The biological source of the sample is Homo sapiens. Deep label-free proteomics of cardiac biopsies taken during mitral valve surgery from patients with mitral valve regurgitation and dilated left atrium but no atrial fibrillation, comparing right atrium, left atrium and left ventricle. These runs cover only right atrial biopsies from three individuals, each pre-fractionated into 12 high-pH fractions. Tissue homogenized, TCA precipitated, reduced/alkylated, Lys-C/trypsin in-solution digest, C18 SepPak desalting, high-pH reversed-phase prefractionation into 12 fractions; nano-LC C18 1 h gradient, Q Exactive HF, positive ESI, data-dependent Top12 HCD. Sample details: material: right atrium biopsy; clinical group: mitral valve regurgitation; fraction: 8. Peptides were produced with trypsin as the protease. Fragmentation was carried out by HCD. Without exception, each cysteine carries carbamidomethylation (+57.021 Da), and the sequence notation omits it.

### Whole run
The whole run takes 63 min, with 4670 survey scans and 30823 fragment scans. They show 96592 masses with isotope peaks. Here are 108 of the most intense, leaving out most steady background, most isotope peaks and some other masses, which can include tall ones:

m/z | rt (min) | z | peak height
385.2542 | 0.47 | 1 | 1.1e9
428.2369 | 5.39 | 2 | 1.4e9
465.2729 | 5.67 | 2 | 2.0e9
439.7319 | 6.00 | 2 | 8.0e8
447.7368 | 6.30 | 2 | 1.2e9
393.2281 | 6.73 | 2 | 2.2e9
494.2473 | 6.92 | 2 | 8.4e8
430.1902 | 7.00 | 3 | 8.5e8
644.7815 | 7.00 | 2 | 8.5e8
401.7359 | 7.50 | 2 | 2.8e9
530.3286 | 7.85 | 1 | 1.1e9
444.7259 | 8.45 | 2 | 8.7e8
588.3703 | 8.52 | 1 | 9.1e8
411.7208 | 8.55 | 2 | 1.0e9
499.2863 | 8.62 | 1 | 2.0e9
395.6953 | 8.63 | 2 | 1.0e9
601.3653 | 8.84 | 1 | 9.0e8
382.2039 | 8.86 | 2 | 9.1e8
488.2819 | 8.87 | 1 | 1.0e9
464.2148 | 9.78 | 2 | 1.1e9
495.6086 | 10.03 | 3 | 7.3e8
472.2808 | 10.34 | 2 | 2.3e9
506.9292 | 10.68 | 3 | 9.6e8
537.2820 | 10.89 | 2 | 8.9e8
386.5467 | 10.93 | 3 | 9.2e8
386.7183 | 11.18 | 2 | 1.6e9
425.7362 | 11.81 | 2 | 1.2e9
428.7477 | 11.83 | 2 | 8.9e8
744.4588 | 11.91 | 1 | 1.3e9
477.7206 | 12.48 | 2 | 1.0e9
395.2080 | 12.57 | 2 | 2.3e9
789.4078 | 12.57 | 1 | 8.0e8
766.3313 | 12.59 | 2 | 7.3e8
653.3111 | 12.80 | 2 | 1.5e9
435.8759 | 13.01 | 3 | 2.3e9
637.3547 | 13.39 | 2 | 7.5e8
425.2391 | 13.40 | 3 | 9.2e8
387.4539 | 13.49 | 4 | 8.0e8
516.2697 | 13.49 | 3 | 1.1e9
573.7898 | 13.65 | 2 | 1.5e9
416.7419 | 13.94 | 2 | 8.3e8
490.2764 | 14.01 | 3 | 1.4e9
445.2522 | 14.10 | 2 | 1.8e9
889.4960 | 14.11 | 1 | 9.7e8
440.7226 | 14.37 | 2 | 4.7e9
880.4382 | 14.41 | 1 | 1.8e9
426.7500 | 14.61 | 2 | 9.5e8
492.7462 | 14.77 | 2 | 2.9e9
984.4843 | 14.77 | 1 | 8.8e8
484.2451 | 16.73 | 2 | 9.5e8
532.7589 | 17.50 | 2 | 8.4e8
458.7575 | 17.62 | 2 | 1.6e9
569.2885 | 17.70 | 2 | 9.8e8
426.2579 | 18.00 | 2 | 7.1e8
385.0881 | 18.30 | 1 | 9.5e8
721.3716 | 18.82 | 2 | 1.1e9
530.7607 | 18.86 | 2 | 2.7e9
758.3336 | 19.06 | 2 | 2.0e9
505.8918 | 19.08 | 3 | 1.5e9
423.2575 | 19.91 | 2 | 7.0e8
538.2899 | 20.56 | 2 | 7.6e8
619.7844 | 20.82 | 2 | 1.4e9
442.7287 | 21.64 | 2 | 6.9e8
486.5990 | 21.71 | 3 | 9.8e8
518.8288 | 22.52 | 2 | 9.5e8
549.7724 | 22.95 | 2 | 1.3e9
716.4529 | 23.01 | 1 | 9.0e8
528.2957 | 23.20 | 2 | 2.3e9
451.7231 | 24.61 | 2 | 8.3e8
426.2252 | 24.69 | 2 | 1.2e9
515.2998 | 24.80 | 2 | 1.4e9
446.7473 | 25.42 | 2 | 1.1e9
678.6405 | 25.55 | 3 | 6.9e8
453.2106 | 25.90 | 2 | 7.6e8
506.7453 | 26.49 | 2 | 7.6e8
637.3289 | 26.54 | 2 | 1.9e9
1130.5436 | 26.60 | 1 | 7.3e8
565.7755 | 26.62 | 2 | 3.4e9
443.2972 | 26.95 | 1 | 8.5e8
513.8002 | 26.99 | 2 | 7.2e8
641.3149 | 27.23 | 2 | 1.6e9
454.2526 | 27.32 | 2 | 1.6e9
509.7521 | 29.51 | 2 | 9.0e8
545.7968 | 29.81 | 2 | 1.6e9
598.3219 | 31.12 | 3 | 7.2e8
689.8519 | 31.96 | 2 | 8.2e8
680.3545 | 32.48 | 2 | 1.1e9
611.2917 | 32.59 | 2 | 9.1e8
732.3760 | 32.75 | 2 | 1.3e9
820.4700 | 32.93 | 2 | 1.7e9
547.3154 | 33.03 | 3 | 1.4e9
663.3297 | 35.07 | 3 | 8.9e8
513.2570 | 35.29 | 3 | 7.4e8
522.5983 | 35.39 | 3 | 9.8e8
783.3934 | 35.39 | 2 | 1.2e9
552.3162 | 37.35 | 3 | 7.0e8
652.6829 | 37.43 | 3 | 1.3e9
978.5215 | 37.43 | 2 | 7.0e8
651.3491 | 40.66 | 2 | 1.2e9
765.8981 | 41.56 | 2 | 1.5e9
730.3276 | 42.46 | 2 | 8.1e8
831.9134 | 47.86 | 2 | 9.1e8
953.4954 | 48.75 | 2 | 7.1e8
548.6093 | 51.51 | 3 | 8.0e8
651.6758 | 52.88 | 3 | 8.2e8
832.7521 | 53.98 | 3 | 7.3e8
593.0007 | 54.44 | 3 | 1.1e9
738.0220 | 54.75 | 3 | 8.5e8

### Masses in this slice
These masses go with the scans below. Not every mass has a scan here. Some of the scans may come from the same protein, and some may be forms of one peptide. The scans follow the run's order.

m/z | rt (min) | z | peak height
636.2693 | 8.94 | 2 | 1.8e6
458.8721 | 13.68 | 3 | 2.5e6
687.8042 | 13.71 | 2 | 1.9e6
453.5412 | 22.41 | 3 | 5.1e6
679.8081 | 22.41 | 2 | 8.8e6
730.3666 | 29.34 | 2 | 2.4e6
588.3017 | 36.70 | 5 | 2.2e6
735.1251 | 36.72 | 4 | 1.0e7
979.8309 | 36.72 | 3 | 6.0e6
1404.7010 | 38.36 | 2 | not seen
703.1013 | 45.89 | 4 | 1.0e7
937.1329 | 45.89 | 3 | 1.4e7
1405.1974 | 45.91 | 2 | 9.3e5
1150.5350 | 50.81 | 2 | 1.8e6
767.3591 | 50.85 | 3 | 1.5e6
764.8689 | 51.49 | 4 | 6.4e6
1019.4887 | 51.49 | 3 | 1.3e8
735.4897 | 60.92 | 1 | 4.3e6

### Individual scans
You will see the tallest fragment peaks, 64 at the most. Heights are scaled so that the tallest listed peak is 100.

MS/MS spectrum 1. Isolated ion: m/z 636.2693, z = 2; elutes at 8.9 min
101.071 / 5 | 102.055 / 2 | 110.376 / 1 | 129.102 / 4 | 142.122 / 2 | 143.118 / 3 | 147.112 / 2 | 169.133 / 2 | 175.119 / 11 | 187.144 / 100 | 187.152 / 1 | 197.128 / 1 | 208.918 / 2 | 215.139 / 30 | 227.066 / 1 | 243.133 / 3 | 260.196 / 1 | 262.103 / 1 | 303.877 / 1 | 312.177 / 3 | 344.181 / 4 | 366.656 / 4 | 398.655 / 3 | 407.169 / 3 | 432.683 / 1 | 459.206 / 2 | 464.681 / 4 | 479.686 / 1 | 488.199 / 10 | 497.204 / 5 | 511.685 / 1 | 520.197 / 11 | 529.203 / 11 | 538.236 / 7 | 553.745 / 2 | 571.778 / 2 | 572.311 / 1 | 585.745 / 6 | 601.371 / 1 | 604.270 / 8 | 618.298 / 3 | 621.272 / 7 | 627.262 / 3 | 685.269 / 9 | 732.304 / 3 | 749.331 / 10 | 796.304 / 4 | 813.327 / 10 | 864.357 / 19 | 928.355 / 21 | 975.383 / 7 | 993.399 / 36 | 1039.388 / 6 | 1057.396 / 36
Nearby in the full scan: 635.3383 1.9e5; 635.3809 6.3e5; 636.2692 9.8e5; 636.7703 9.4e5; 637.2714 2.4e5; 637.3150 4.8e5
Ion assignments:
a2: 187.144
y8: 1057.396
y8-CH4SO: 993.399
b2: 215.139
y7: 928.355
y7-CH4SO: 864.357
y8-H2O(2+): 520.197
y8(2+): 529.203
y1: 175.119
y6-CH4SO: 749.331
y6: 813.327
y5: 685.269
prec-CH4SO(2+): 604.270
y5-CH4SO: 621.272
y4: 538.236
y9(2+): 585.745
y8-H2O: 1039.388
y8-CH4SO(2+): 497.204
imm Q: 101.071
y6-NH3: 796.304
b3: 344.181
y7(2+): 464.681
y6-NH3(2+): 398.655
y2: 312.177
prec-H2O(2+): 627.262
y6(2+): 407.169
LE internal: 243.133
imm E: 102.055
y9-CH4SO(2+): 553.745
b4: 459.206
b2-H2O: 197.128
N(-17.03)E internal: 227.066
y7-CH4SO(2+): 432.683
Top candidate: TLEDQM(+15.99)N(-17.03)EHR (confidence 70%)

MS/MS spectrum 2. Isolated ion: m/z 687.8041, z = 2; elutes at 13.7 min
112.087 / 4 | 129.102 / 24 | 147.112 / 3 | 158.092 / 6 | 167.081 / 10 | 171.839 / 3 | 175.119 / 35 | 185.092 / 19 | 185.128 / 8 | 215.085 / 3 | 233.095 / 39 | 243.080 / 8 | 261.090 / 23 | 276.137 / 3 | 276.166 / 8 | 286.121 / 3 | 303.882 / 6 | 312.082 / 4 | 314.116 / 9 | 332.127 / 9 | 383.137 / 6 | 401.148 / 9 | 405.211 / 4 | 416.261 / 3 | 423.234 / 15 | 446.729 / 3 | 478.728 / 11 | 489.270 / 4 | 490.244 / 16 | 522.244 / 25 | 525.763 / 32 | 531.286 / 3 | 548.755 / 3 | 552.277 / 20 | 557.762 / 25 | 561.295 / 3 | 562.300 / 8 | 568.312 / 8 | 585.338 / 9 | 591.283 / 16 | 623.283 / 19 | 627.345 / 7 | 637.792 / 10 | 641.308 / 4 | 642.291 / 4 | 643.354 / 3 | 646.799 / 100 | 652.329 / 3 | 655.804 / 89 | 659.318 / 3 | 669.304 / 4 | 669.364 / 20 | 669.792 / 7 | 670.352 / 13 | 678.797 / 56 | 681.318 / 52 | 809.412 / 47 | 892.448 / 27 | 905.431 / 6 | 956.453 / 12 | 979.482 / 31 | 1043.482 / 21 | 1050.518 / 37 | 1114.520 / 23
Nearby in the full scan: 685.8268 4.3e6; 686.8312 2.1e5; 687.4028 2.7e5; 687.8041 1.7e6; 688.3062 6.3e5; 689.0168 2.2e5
Ion assignments:
prec-CH4SO(2+): 655.804
prec-H2O(2+): 678.797
y5: 681.318
y6: 809.412
a2: 233.095
y9-CH4SO: 1050.518
y1: 175.119
y9-CH4SO(2+): 525.763
y8-CH4SO: 979.482
y7-CH4SO: 892.448
y9(2+): 557.762
y8(2+): 522.244
y9: 1114.520
b2: 261.090
y8: 1043.482
y4: 552.277
y10(2+): 623.283
y8-CH4SO(2+): 490.244
y10-CH4SO(2+): 591.283
y3: 423.234
y7: 956.453
y7(2+): 478.728
b4-H2O: 401.148
b3-H2O: 314.116
b3: 332.127
y2: 276.166
b2-H2O: 243.080
y1-NH3: 158.092
imm R-NH3: 112.087
y6(2+): 405.211
y9-H2O(2+): 548.755
M(+15.99)K internal: 276.137
y7-CH4SO(2+): 446.729
Top candidate: EMASM(+15.99)KEEFTR (confidence 99%)

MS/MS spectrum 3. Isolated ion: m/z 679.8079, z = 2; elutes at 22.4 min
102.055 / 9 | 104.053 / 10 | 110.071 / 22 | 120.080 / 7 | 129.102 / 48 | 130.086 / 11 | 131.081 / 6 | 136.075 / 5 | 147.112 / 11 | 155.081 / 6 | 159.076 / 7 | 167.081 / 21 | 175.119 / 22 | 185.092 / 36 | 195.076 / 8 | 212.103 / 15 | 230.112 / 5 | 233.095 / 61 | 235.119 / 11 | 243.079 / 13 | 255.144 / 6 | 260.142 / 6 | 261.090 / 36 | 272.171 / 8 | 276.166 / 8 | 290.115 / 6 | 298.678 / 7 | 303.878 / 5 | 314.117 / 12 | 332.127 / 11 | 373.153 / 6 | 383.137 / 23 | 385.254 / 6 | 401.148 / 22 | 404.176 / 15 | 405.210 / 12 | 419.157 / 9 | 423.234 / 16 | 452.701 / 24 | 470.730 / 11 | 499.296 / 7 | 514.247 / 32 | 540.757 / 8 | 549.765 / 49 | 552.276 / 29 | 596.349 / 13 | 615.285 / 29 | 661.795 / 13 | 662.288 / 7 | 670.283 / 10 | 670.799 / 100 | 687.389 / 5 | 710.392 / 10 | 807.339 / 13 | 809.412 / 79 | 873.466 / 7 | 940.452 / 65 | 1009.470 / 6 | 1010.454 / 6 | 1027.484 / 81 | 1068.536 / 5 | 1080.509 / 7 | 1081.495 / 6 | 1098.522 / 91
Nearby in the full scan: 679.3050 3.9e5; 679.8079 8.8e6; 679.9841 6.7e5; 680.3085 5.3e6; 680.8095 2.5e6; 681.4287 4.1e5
Compared with scan 2, this peptide measures about 15.99 Da lighter. The peaks in common include that scan's b2, b3, y1, y2, y3, y4, y6 and y6(2+). Shifted by that mass, divided by the ion's charge: that scan's y7 to 940.452, y7(2+) to 470.730, y8 to 1027.484, y8(2+) to 514.247, y9 to 1098.522.
Ion assignments:
prec-H2O(2+): 670.799
y9: 1098.522
y8: 1027.484
y6: 809.412
y7: 940.452
a2: 233.095
y9(2+): 549.765
b2: 261.090
y8(2+): 514.247
y10(2+): 615.285
y4: 552.276
b4-H2O: 401.148
y1: 175.119
y3: 423.234
b7(2+): 404.176
b2-H2O: 243.079
b7: 807.339
y6(2+): 405.210
b3-H2O: 314.117
y7(2+): 470.730
b3: 332.127
imm M: 104.053
a1: 102.055
b4: 419.157
y2: 276.166
y9-H2O(2+): 540.757
y9-H2O: 1080.509
AS internal: 159.076
imm F: 120.080
y9-NH3: 1081.495
y8-NH3: 1010.454
MK internal: 260.142
AS-CO internal: 131.081
y8-H2O: 1009.470
MAS internal: 290.115
Top candidate: EMASMKEEFTR (confidence 99%)

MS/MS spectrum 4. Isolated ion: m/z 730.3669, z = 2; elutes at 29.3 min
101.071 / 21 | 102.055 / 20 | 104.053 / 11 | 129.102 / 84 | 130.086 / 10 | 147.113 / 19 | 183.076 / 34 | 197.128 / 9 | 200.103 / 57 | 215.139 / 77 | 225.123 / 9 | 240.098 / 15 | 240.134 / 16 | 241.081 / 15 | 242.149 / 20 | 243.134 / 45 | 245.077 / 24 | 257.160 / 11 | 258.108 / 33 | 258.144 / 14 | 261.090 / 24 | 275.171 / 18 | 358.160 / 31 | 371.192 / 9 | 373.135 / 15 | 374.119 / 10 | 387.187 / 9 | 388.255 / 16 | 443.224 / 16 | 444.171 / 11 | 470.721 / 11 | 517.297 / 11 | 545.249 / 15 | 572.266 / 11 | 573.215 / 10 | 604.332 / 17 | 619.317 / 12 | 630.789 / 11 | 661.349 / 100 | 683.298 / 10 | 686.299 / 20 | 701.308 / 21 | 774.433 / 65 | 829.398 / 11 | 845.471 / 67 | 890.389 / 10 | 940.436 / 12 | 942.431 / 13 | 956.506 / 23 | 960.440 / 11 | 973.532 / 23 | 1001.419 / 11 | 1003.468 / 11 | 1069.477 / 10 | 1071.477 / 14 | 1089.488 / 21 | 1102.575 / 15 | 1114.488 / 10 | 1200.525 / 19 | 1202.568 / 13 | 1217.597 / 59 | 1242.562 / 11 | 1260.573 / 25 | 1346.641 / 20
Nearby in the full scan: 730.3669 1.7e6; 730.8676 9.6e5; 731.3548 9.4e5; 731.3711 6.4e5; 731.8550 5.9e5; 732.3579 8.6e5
Ion assignments:
y6: 661.349
y1-H2O: 129.102
a2: 215.139
y8: 845.471
y7: 774.433
y11: 1217.597
QA internal: 200.103
b2: 243.134
EQ internal: 258.108
b3: 358.160
ED internal: 245.077
y9-NH3: 956.506
y9: 973.532
imm Q: 101.071
y12: 1346.641
LQ internal: 242.149
imm E: 102.055
b6: 686.299
y1: 147.113
y2: 275.171
y5: 604.332
y3: 388.255
DEQ internal: 373.135
EQ-H2O internal: 240.098
y10: 1102.575
y2-NH3: 258.144
y2-H2O: 257.160
DEQA internal: 444.171
y4: 517.297
EDE internal: 374.119
y1-NH3: 130.086
LGSQ(+0.98) internal: 387.187
Q(+0.98)LQ internal: 371.192
b2-H2O: 225.123
Top candidate: IEDEQALGSQ(+0.98)LQK (confidence 99%)

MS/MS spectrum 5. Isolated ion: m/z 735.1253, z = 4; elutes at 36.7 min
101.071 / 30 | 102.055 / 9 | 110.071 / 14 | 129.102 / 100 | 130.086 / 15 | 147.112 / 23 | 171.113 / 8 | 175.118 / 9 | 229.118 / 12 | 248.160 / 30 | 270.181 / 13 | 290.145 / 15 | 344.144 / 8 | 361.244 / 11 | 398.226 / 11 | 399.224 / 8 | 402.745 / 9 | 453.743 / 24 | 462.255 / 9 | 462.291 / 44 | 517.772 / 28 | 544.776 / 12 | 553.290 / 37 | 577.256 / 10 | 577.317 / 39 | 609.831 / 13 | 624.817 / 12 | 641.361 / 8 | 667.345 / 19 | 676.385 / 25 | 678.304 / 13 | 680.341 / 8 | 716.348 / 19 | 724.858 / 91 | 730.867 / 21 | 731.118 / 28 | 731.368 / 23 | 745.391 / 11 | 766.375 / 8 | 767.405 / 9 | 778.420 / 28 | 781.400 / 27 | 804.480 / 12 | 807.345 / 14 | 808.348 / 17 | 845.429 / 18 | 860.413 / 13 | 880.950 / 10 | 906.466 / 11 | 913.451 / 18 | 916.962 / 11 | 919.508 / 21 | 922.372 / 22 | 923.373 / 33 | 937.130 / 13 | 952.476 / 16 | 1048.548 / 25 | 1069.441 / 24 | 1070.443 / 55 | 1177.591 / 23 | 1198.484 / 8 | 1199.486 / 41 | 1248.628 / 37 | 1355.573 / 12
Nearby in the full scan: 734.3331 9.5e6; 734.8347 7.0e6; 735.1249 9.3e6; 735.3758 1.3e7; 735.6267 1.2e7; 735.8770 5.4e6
Ion assignments:
y1-H2O: 129.102
b13(2+): 724.858
y4: 462.291
y5: 577.317
y11: 1248.628
b10(2+): 553.290
y2: 248.160
imm Q: 101.071
b9(2+): 517.772
b7: 778.420
prec-NH3(4+) M+1: 731.118
b14(2+): 781.400
y6: 676.385
y9: 1048.548
b8(2+): 453.743
y1: 147.112
y10: 1177.591
prec-NH3(4+) M+2: 731.368
y8: 919.508
prec-NH3(4+): 730.867
b13-NH3(2+): 716.348
b12(2+): 667.345
y24(3+): 913.451
b15(2+): 845.429
y17(2+): 952.476
y1-NH3: 130.086
imm H: 110.071
b11(2+): 609.831
y25(3+): 937.130
y15(2+): 860.413
LD internal: 229.118
y7: 804.480
b10-NH3(2+): 544.776
y11(2+): 624.817
y16(2+): 916.962
y3: 361.244
y13(2+): 745.391
b16(2+): 880.950
imm E: 102.055
y7(2+): 402.745
y20(3+): 766.375
b6: 641.361
LDD internal: 344.144
Top candidate: KALQEAHQQALDDLQAEEDKVN(+0.98)TLTK (confidence 99%)

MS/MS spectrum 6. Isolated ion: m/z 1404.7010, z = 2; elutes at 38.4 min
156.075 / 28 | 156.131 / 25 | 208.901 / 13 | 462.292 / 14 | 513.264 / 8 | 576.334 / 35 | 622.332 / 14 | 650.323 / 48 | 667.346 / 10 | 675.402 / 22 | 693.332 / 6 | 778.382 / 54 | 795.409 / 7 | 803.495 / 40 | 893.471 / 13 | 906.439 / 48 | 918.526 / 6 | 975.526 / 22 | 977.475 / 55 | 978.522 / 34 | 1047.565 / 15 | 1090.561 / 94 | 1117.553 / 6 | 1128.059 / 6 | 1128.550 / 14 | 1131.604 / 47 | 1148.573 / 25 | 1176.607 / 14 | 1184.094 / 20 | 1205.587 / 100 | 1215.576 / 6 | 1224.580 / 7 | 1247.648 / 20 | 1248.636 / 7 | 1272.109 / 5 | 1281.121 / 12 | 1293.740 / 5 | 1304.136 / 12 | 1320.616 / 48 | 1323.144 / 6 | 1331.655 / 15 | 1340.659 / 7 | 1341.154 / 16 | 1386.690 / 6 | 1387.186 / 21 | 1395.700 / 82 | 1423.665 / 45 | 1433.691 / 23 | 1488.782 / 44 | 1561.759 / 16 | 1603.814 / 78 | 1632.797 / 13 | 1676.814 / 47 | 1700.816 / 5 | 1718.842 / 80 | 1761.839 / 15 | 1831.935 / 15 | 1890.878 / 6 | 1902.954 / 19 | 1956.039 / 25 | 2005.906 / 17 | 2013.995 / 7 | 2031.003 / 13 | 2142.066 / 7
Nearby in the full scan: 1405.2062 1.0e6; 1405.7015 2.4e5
Ion assignments:
b11: 1205.587
b10: 1090.561
prec-H2O(2+): 1395.700
y15: 1718.842
y14: 1603.814
b9: 977.475
b7: 778.382
b8: 906.439
b12: 1320.616
b6: 650.323
y13: 1488.782
y7: 803.495
y5: 576.334
y20(2+): 1148.573
b13: 1433.691
y6: 675.402
y21(2+): 1184.094
y11: 1247.648
y17: 1902.954
b18: 2005.906
b14: 1561.759
b24(2+): 1331.655
b16: 1761.839
y16: 1831.935
y9: 1047.565
y4: 462.292
y10: 1176.607
a6: 622.332
b15: 1632.797
y18: 2031.003
b23(2+): 1281.121
y23-NH3(2+): 1304.136
b5: 513.264
y19-NH3: 2142.066
y18-NH3: 2013.995
b22(2+): 1224.580
b17: 1890.878
b24-NH3(2+): 1323.144
y8: 918.526
b22-H2O(2+): 1215.576
b23-H2O(2+): 1272.109
y15-H2O: 1700.816
Top candidate: ALQEAHQQALDDLQAEEDKVNTLTK (confidence 99%)

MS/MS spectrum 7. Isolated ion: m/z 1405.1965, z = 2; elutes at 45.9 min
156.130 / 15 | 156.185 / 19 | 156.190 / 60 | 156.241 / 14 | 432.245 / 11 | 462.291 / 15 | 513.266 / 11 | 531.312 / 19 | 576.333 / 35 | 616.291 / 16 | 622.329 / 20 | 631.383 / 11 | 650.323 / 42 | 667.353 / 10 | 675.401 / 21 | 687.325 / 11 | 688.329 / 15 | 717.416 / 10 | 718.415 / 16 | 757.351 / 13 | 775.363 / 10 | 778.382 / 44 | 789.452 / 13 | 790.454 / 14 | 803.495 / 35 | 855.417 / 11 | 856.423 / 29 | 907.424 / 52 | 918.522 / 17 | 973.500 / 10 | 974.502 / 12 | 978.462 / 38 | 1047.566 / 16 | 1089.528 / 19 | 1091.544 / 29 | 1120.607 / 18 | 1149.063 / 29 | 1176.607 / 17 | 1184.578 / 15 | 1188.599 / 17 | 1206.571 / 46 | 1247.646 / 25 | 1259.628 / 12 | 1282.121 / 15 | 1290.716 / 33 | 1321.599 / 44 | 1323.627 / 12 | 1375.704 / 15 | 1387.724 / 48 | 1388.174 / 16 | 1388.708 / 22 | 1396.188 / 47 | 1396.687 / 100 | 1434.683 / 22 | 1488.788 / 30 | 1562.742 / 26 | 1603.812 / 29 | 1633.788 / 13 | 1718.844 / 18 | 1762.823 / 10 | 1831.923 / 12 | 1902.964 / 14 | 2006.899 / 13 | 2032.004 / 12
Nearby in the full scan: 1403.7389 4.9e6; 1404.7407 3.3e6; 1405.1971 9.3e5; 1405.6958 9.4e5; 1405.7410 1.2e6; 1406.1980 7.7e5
Against scan 6, this peptide measures about 0.99 Da heavier. The peaks in common include that scan's y9, y10, y11, y13, y14, y15, y16 and y17. Moved by the same mass: scan 6's b8 to 907.424, b9 to 978.462, b10 to 1091.544, b11 to 1206.571, b12 to 1321.599.
Ion assignments:
prec-NH3(2+): 1396.687
b8: 907.424
prec-H2O(2+): 1396.188
b11: 1206.571
b12: 1321.599
b7: 778.382
b6: 650.323
b9: 978.462
y5: 576.333
y7: 803.495
y13: 1488.788
y20(2+): 1149.063
b10: 1091.544
y14: 1603.812
b14: 1562.742
y11: 1247.646
b13: 1434.683
y6: 675.401
a6: 622.329
y15: 1718.844
y8: 918.522
y10: 1176.607
y9: 1047.566
y4: 462.291
y21(2+): 1184.578
y12: 1375.704
y17: 1902.964
b15: 1633.788
b18: 2006.899
y16: 1831.923
y18: 2032.004
b24-NH3(2+): 1323.627
b5: 513.266
b16: 1762.823
Top candidate: ALQEAHQQ(+0.98)ALDDLQAEEDKVNTLTK (confidence 99%)

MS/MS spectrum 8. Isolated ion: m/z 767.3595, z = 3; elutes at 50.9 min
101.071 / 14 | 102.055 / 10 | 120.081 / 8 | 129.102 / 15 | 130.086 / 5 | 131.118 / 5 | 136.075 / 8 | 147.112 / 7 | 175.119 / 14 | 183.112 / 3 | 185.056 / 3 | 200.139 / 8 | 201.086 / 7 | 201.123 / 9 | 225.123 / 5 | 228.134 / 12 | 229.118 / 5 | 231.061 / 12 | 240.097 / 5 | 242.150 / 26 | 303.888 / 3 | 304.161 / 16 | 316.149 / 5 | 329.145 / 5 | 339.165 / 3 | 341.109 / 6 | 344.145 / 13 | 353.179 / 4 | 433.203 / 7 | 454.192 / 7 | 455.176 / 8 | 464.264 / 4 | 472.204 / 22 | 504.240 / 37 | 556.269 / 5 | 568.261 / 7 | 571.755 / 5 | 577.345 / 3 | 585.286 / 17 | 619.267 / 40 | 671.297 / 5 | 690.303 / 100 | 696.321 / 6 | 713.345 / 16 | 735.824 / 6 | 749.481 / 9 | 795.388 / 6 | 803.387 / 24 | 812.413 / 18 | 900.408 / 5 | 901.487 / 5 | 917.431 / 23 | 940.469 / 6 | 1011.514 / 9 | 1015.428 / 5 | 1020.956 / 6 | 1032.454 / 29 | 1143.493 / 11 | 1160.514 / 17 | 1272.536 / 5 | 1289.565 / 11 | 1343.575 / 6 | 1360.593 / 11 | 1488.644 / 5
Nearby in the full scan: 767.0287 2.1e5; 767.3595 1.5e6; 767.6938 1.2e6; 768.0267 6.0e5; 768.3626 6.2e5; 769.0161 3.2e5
Ion assignments:
y6: 690.303
y5: 619.267
y4: 504.240
y9: 1032.454
LQ internal: 242.150
y7: 803.387
y8: 917.431
b4: 472.204
b7: 812.413
y10: 1160.514
b5: 585.286
b6: 713.345
y2: 304.161
y1: 175.119
imm Q: 101.071
b3: 344.145
QV internal: 228.134
b2: 231.061
y11: 1289.565
y12: 1360.593
y10-NH3: 1143.493
imm E: 102.055
b9: 1011.514
DL-CO internal: 201.123
b4-NH3: 455.176
QV-CO internal: 200.139
AE internal: 201.086
y3: 433.203
b5-NH3: 568.261
b4-H2O: 454.192
b6-NH3: 696.321
y12-NH3: 1343.575
b7-NH3: 795.388
y13-H2O(2+): 735.824
b8: 940.469
y11-NH3: 1272.536
y8-NH3: 900.408
DL internal: 229.118
a3: 316.149
y10-H2O(2+): 571.755
y13: 1488.644
y9-NH3: 1015.428
QAE internal: 329.145
Top candidate: N(+0.98)DLQLQVQAEQDNLADAEER (confidence 90%)

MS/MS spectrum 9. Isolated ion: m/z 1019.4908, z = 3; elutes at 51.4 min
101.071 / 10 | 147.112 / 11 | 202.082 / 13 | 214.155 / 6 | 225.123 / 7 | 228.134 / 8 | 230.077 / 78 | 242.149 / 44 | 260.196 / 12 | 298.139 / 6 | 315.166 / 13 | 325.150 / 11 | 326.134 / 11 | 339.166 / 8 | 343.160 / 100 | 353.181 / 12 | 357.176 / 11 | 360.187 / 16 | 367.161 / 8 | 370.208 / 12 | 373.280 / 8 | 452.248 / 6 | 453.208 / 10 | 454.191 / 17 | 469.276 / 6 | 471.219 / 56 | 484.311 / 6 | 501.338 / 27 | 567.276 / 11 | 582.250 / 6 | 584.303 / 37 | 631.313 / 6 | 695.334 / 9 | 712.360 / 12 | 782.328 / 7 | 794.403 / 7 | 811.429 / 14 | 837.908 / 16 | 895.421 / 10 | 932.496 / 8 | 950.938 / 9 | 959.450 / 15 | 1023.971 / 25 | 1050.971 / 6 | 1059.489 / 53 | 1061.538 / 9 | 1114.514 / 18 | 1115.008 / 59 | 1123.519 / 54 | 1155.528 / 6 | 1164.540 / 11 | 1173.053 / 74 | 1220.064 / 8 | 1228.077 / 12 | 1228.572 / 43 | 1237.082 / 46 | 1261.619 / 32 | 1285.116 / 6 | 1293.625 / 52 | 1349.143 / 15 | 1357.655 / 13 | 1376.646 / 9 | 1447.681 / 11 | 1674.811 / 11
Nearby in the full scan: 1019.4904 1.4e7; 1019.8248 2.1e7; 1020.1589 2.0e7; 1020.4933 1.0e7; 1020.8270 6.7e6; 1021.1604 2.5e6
Ion assignments:
b3: 343.160
b2: 230.077
y20(2+): 1173.053
y19-NH3(2+): 1115.008
b4: 471.219
y19(2+): 1123.519
y18(2+): 1059.489
y22(2+): 1293.625
y21(2+): 1237.082
LQ internal: 242.149
y21-NH3(2+): 1228.572
b5: 584.303
y10: 1261.619
y4: 501.338
y17(2+): 1023.971
y19-H2O(2+): 1114.514
b4-NH3: 454.191
y14(2+): 837.908
y16(2+): 959.450
y23-NH3(2+): 1349.143
b7: 811.429
a2: 202.082
y23(2+): 1357.655
a3: 315.166
b6: 712.360
QLQ internal: 370.208
y21-H2O(2+): 1228.077
y2: 260.196
y1: 147.112
b5-NH3: 567.276
DLQ internal: 357.176
y20-NH3(2+): 1164.540
b3-H2O: 325.150
b3-NH3: 326.134
y12: 1447.681
y14: 1674.811
b4-H2O: 453.208
imm Q: 101.071
y15(2+): 895.421
y8: 1061.538
y11: 1376.646
b6-NH3: 695.334
y16-NH3(2+): 950.938
QV internal: 228.134
y3: 373.280
y7: 932.496
b7-NH3: 794.403
y22-NH3(2+): 1285.116
QLQV internal: 469.276
y10(2+): 631.313
y4-NH3: 484.311
LQ-CO internal: 214.155
y18-NH3(2+): 1050.971
Top candidate: NDLQLQVQAEQDNLADAEERCDQLIK (confidence 99%)

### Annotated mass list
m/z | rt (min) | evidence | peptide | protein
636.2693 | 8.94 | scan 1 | TLEDQM(+15.99)N(-17.03)EHR (uncertain) | MYH7, if the peptide is right
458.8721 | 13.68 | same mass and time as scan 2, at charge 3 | EMASM(+15.99)KEEFTR | MYH7
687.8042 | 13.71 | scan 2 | EMASM(+15.99)KEEFTR | MYH7
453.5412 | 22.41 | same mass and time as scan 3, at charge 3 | EMASMKEEFTR | MYH7
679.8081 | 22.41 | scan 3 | EMASMKEEFTR | MYH7
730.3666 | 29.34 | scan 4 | IEDEQALGSQ(+0.98)LQK | MYH7
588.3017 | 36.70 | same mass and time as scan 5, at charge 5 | KALQEAHQQALDDLQAEEDKVN(+0.98)TLTK | MYH7
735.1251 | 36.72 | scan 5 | KALQEAHQQALDDLQAEEDKVN(+0.98)TLTK | MYH7
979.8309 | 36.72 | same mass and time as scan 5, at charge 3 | KALQEAHQQALDDLQAEEDKVN(+0.98)TLTK | MYH7
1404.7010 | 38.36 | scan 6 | ALQEAHQQALDDLQAEEDKVNTLTK | MYH7
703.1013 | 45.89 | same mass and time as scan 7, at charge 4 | ALQEAHQQ(+0.98)ALDDLQAEEDKVNTLTK | MYH7
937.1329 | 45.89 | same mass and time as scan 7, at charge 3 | ALQEAHQQ(+0.98)ALDDLQAEEDKVNTLTK | MYH7
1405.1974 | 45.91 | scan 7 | ALQEAHQQ(+0.98)ALDDLQAEEDKVNTLTK | MYH7
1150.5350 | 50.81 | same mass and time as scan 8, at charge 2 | N(+0.98)DLQLQVQAEQDNLADAEER | MYH7
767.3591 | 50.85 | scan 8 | N(+0.98)DLQLQVQAEQDNLADAEER | MYH7
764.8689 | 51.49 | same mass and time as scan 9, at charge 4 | NDLQLQVQAEQDNLADAEERCDQLIK | MYH7
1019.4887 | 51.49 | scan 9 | NDLQLQVQAEQDNLADAEERCDQLIK | MYH7
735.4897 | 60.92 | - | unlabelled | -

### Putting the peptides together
- Scans 2, 3, 4, 5, 6, 7, 8 and 9: 6 peptides of Myosin-7 (MYH7, P12883). These scans cover residues 848-858, 885-910, 997-1022 and 1094-1106 of its 1935 residues. Scan 1 may belong here too.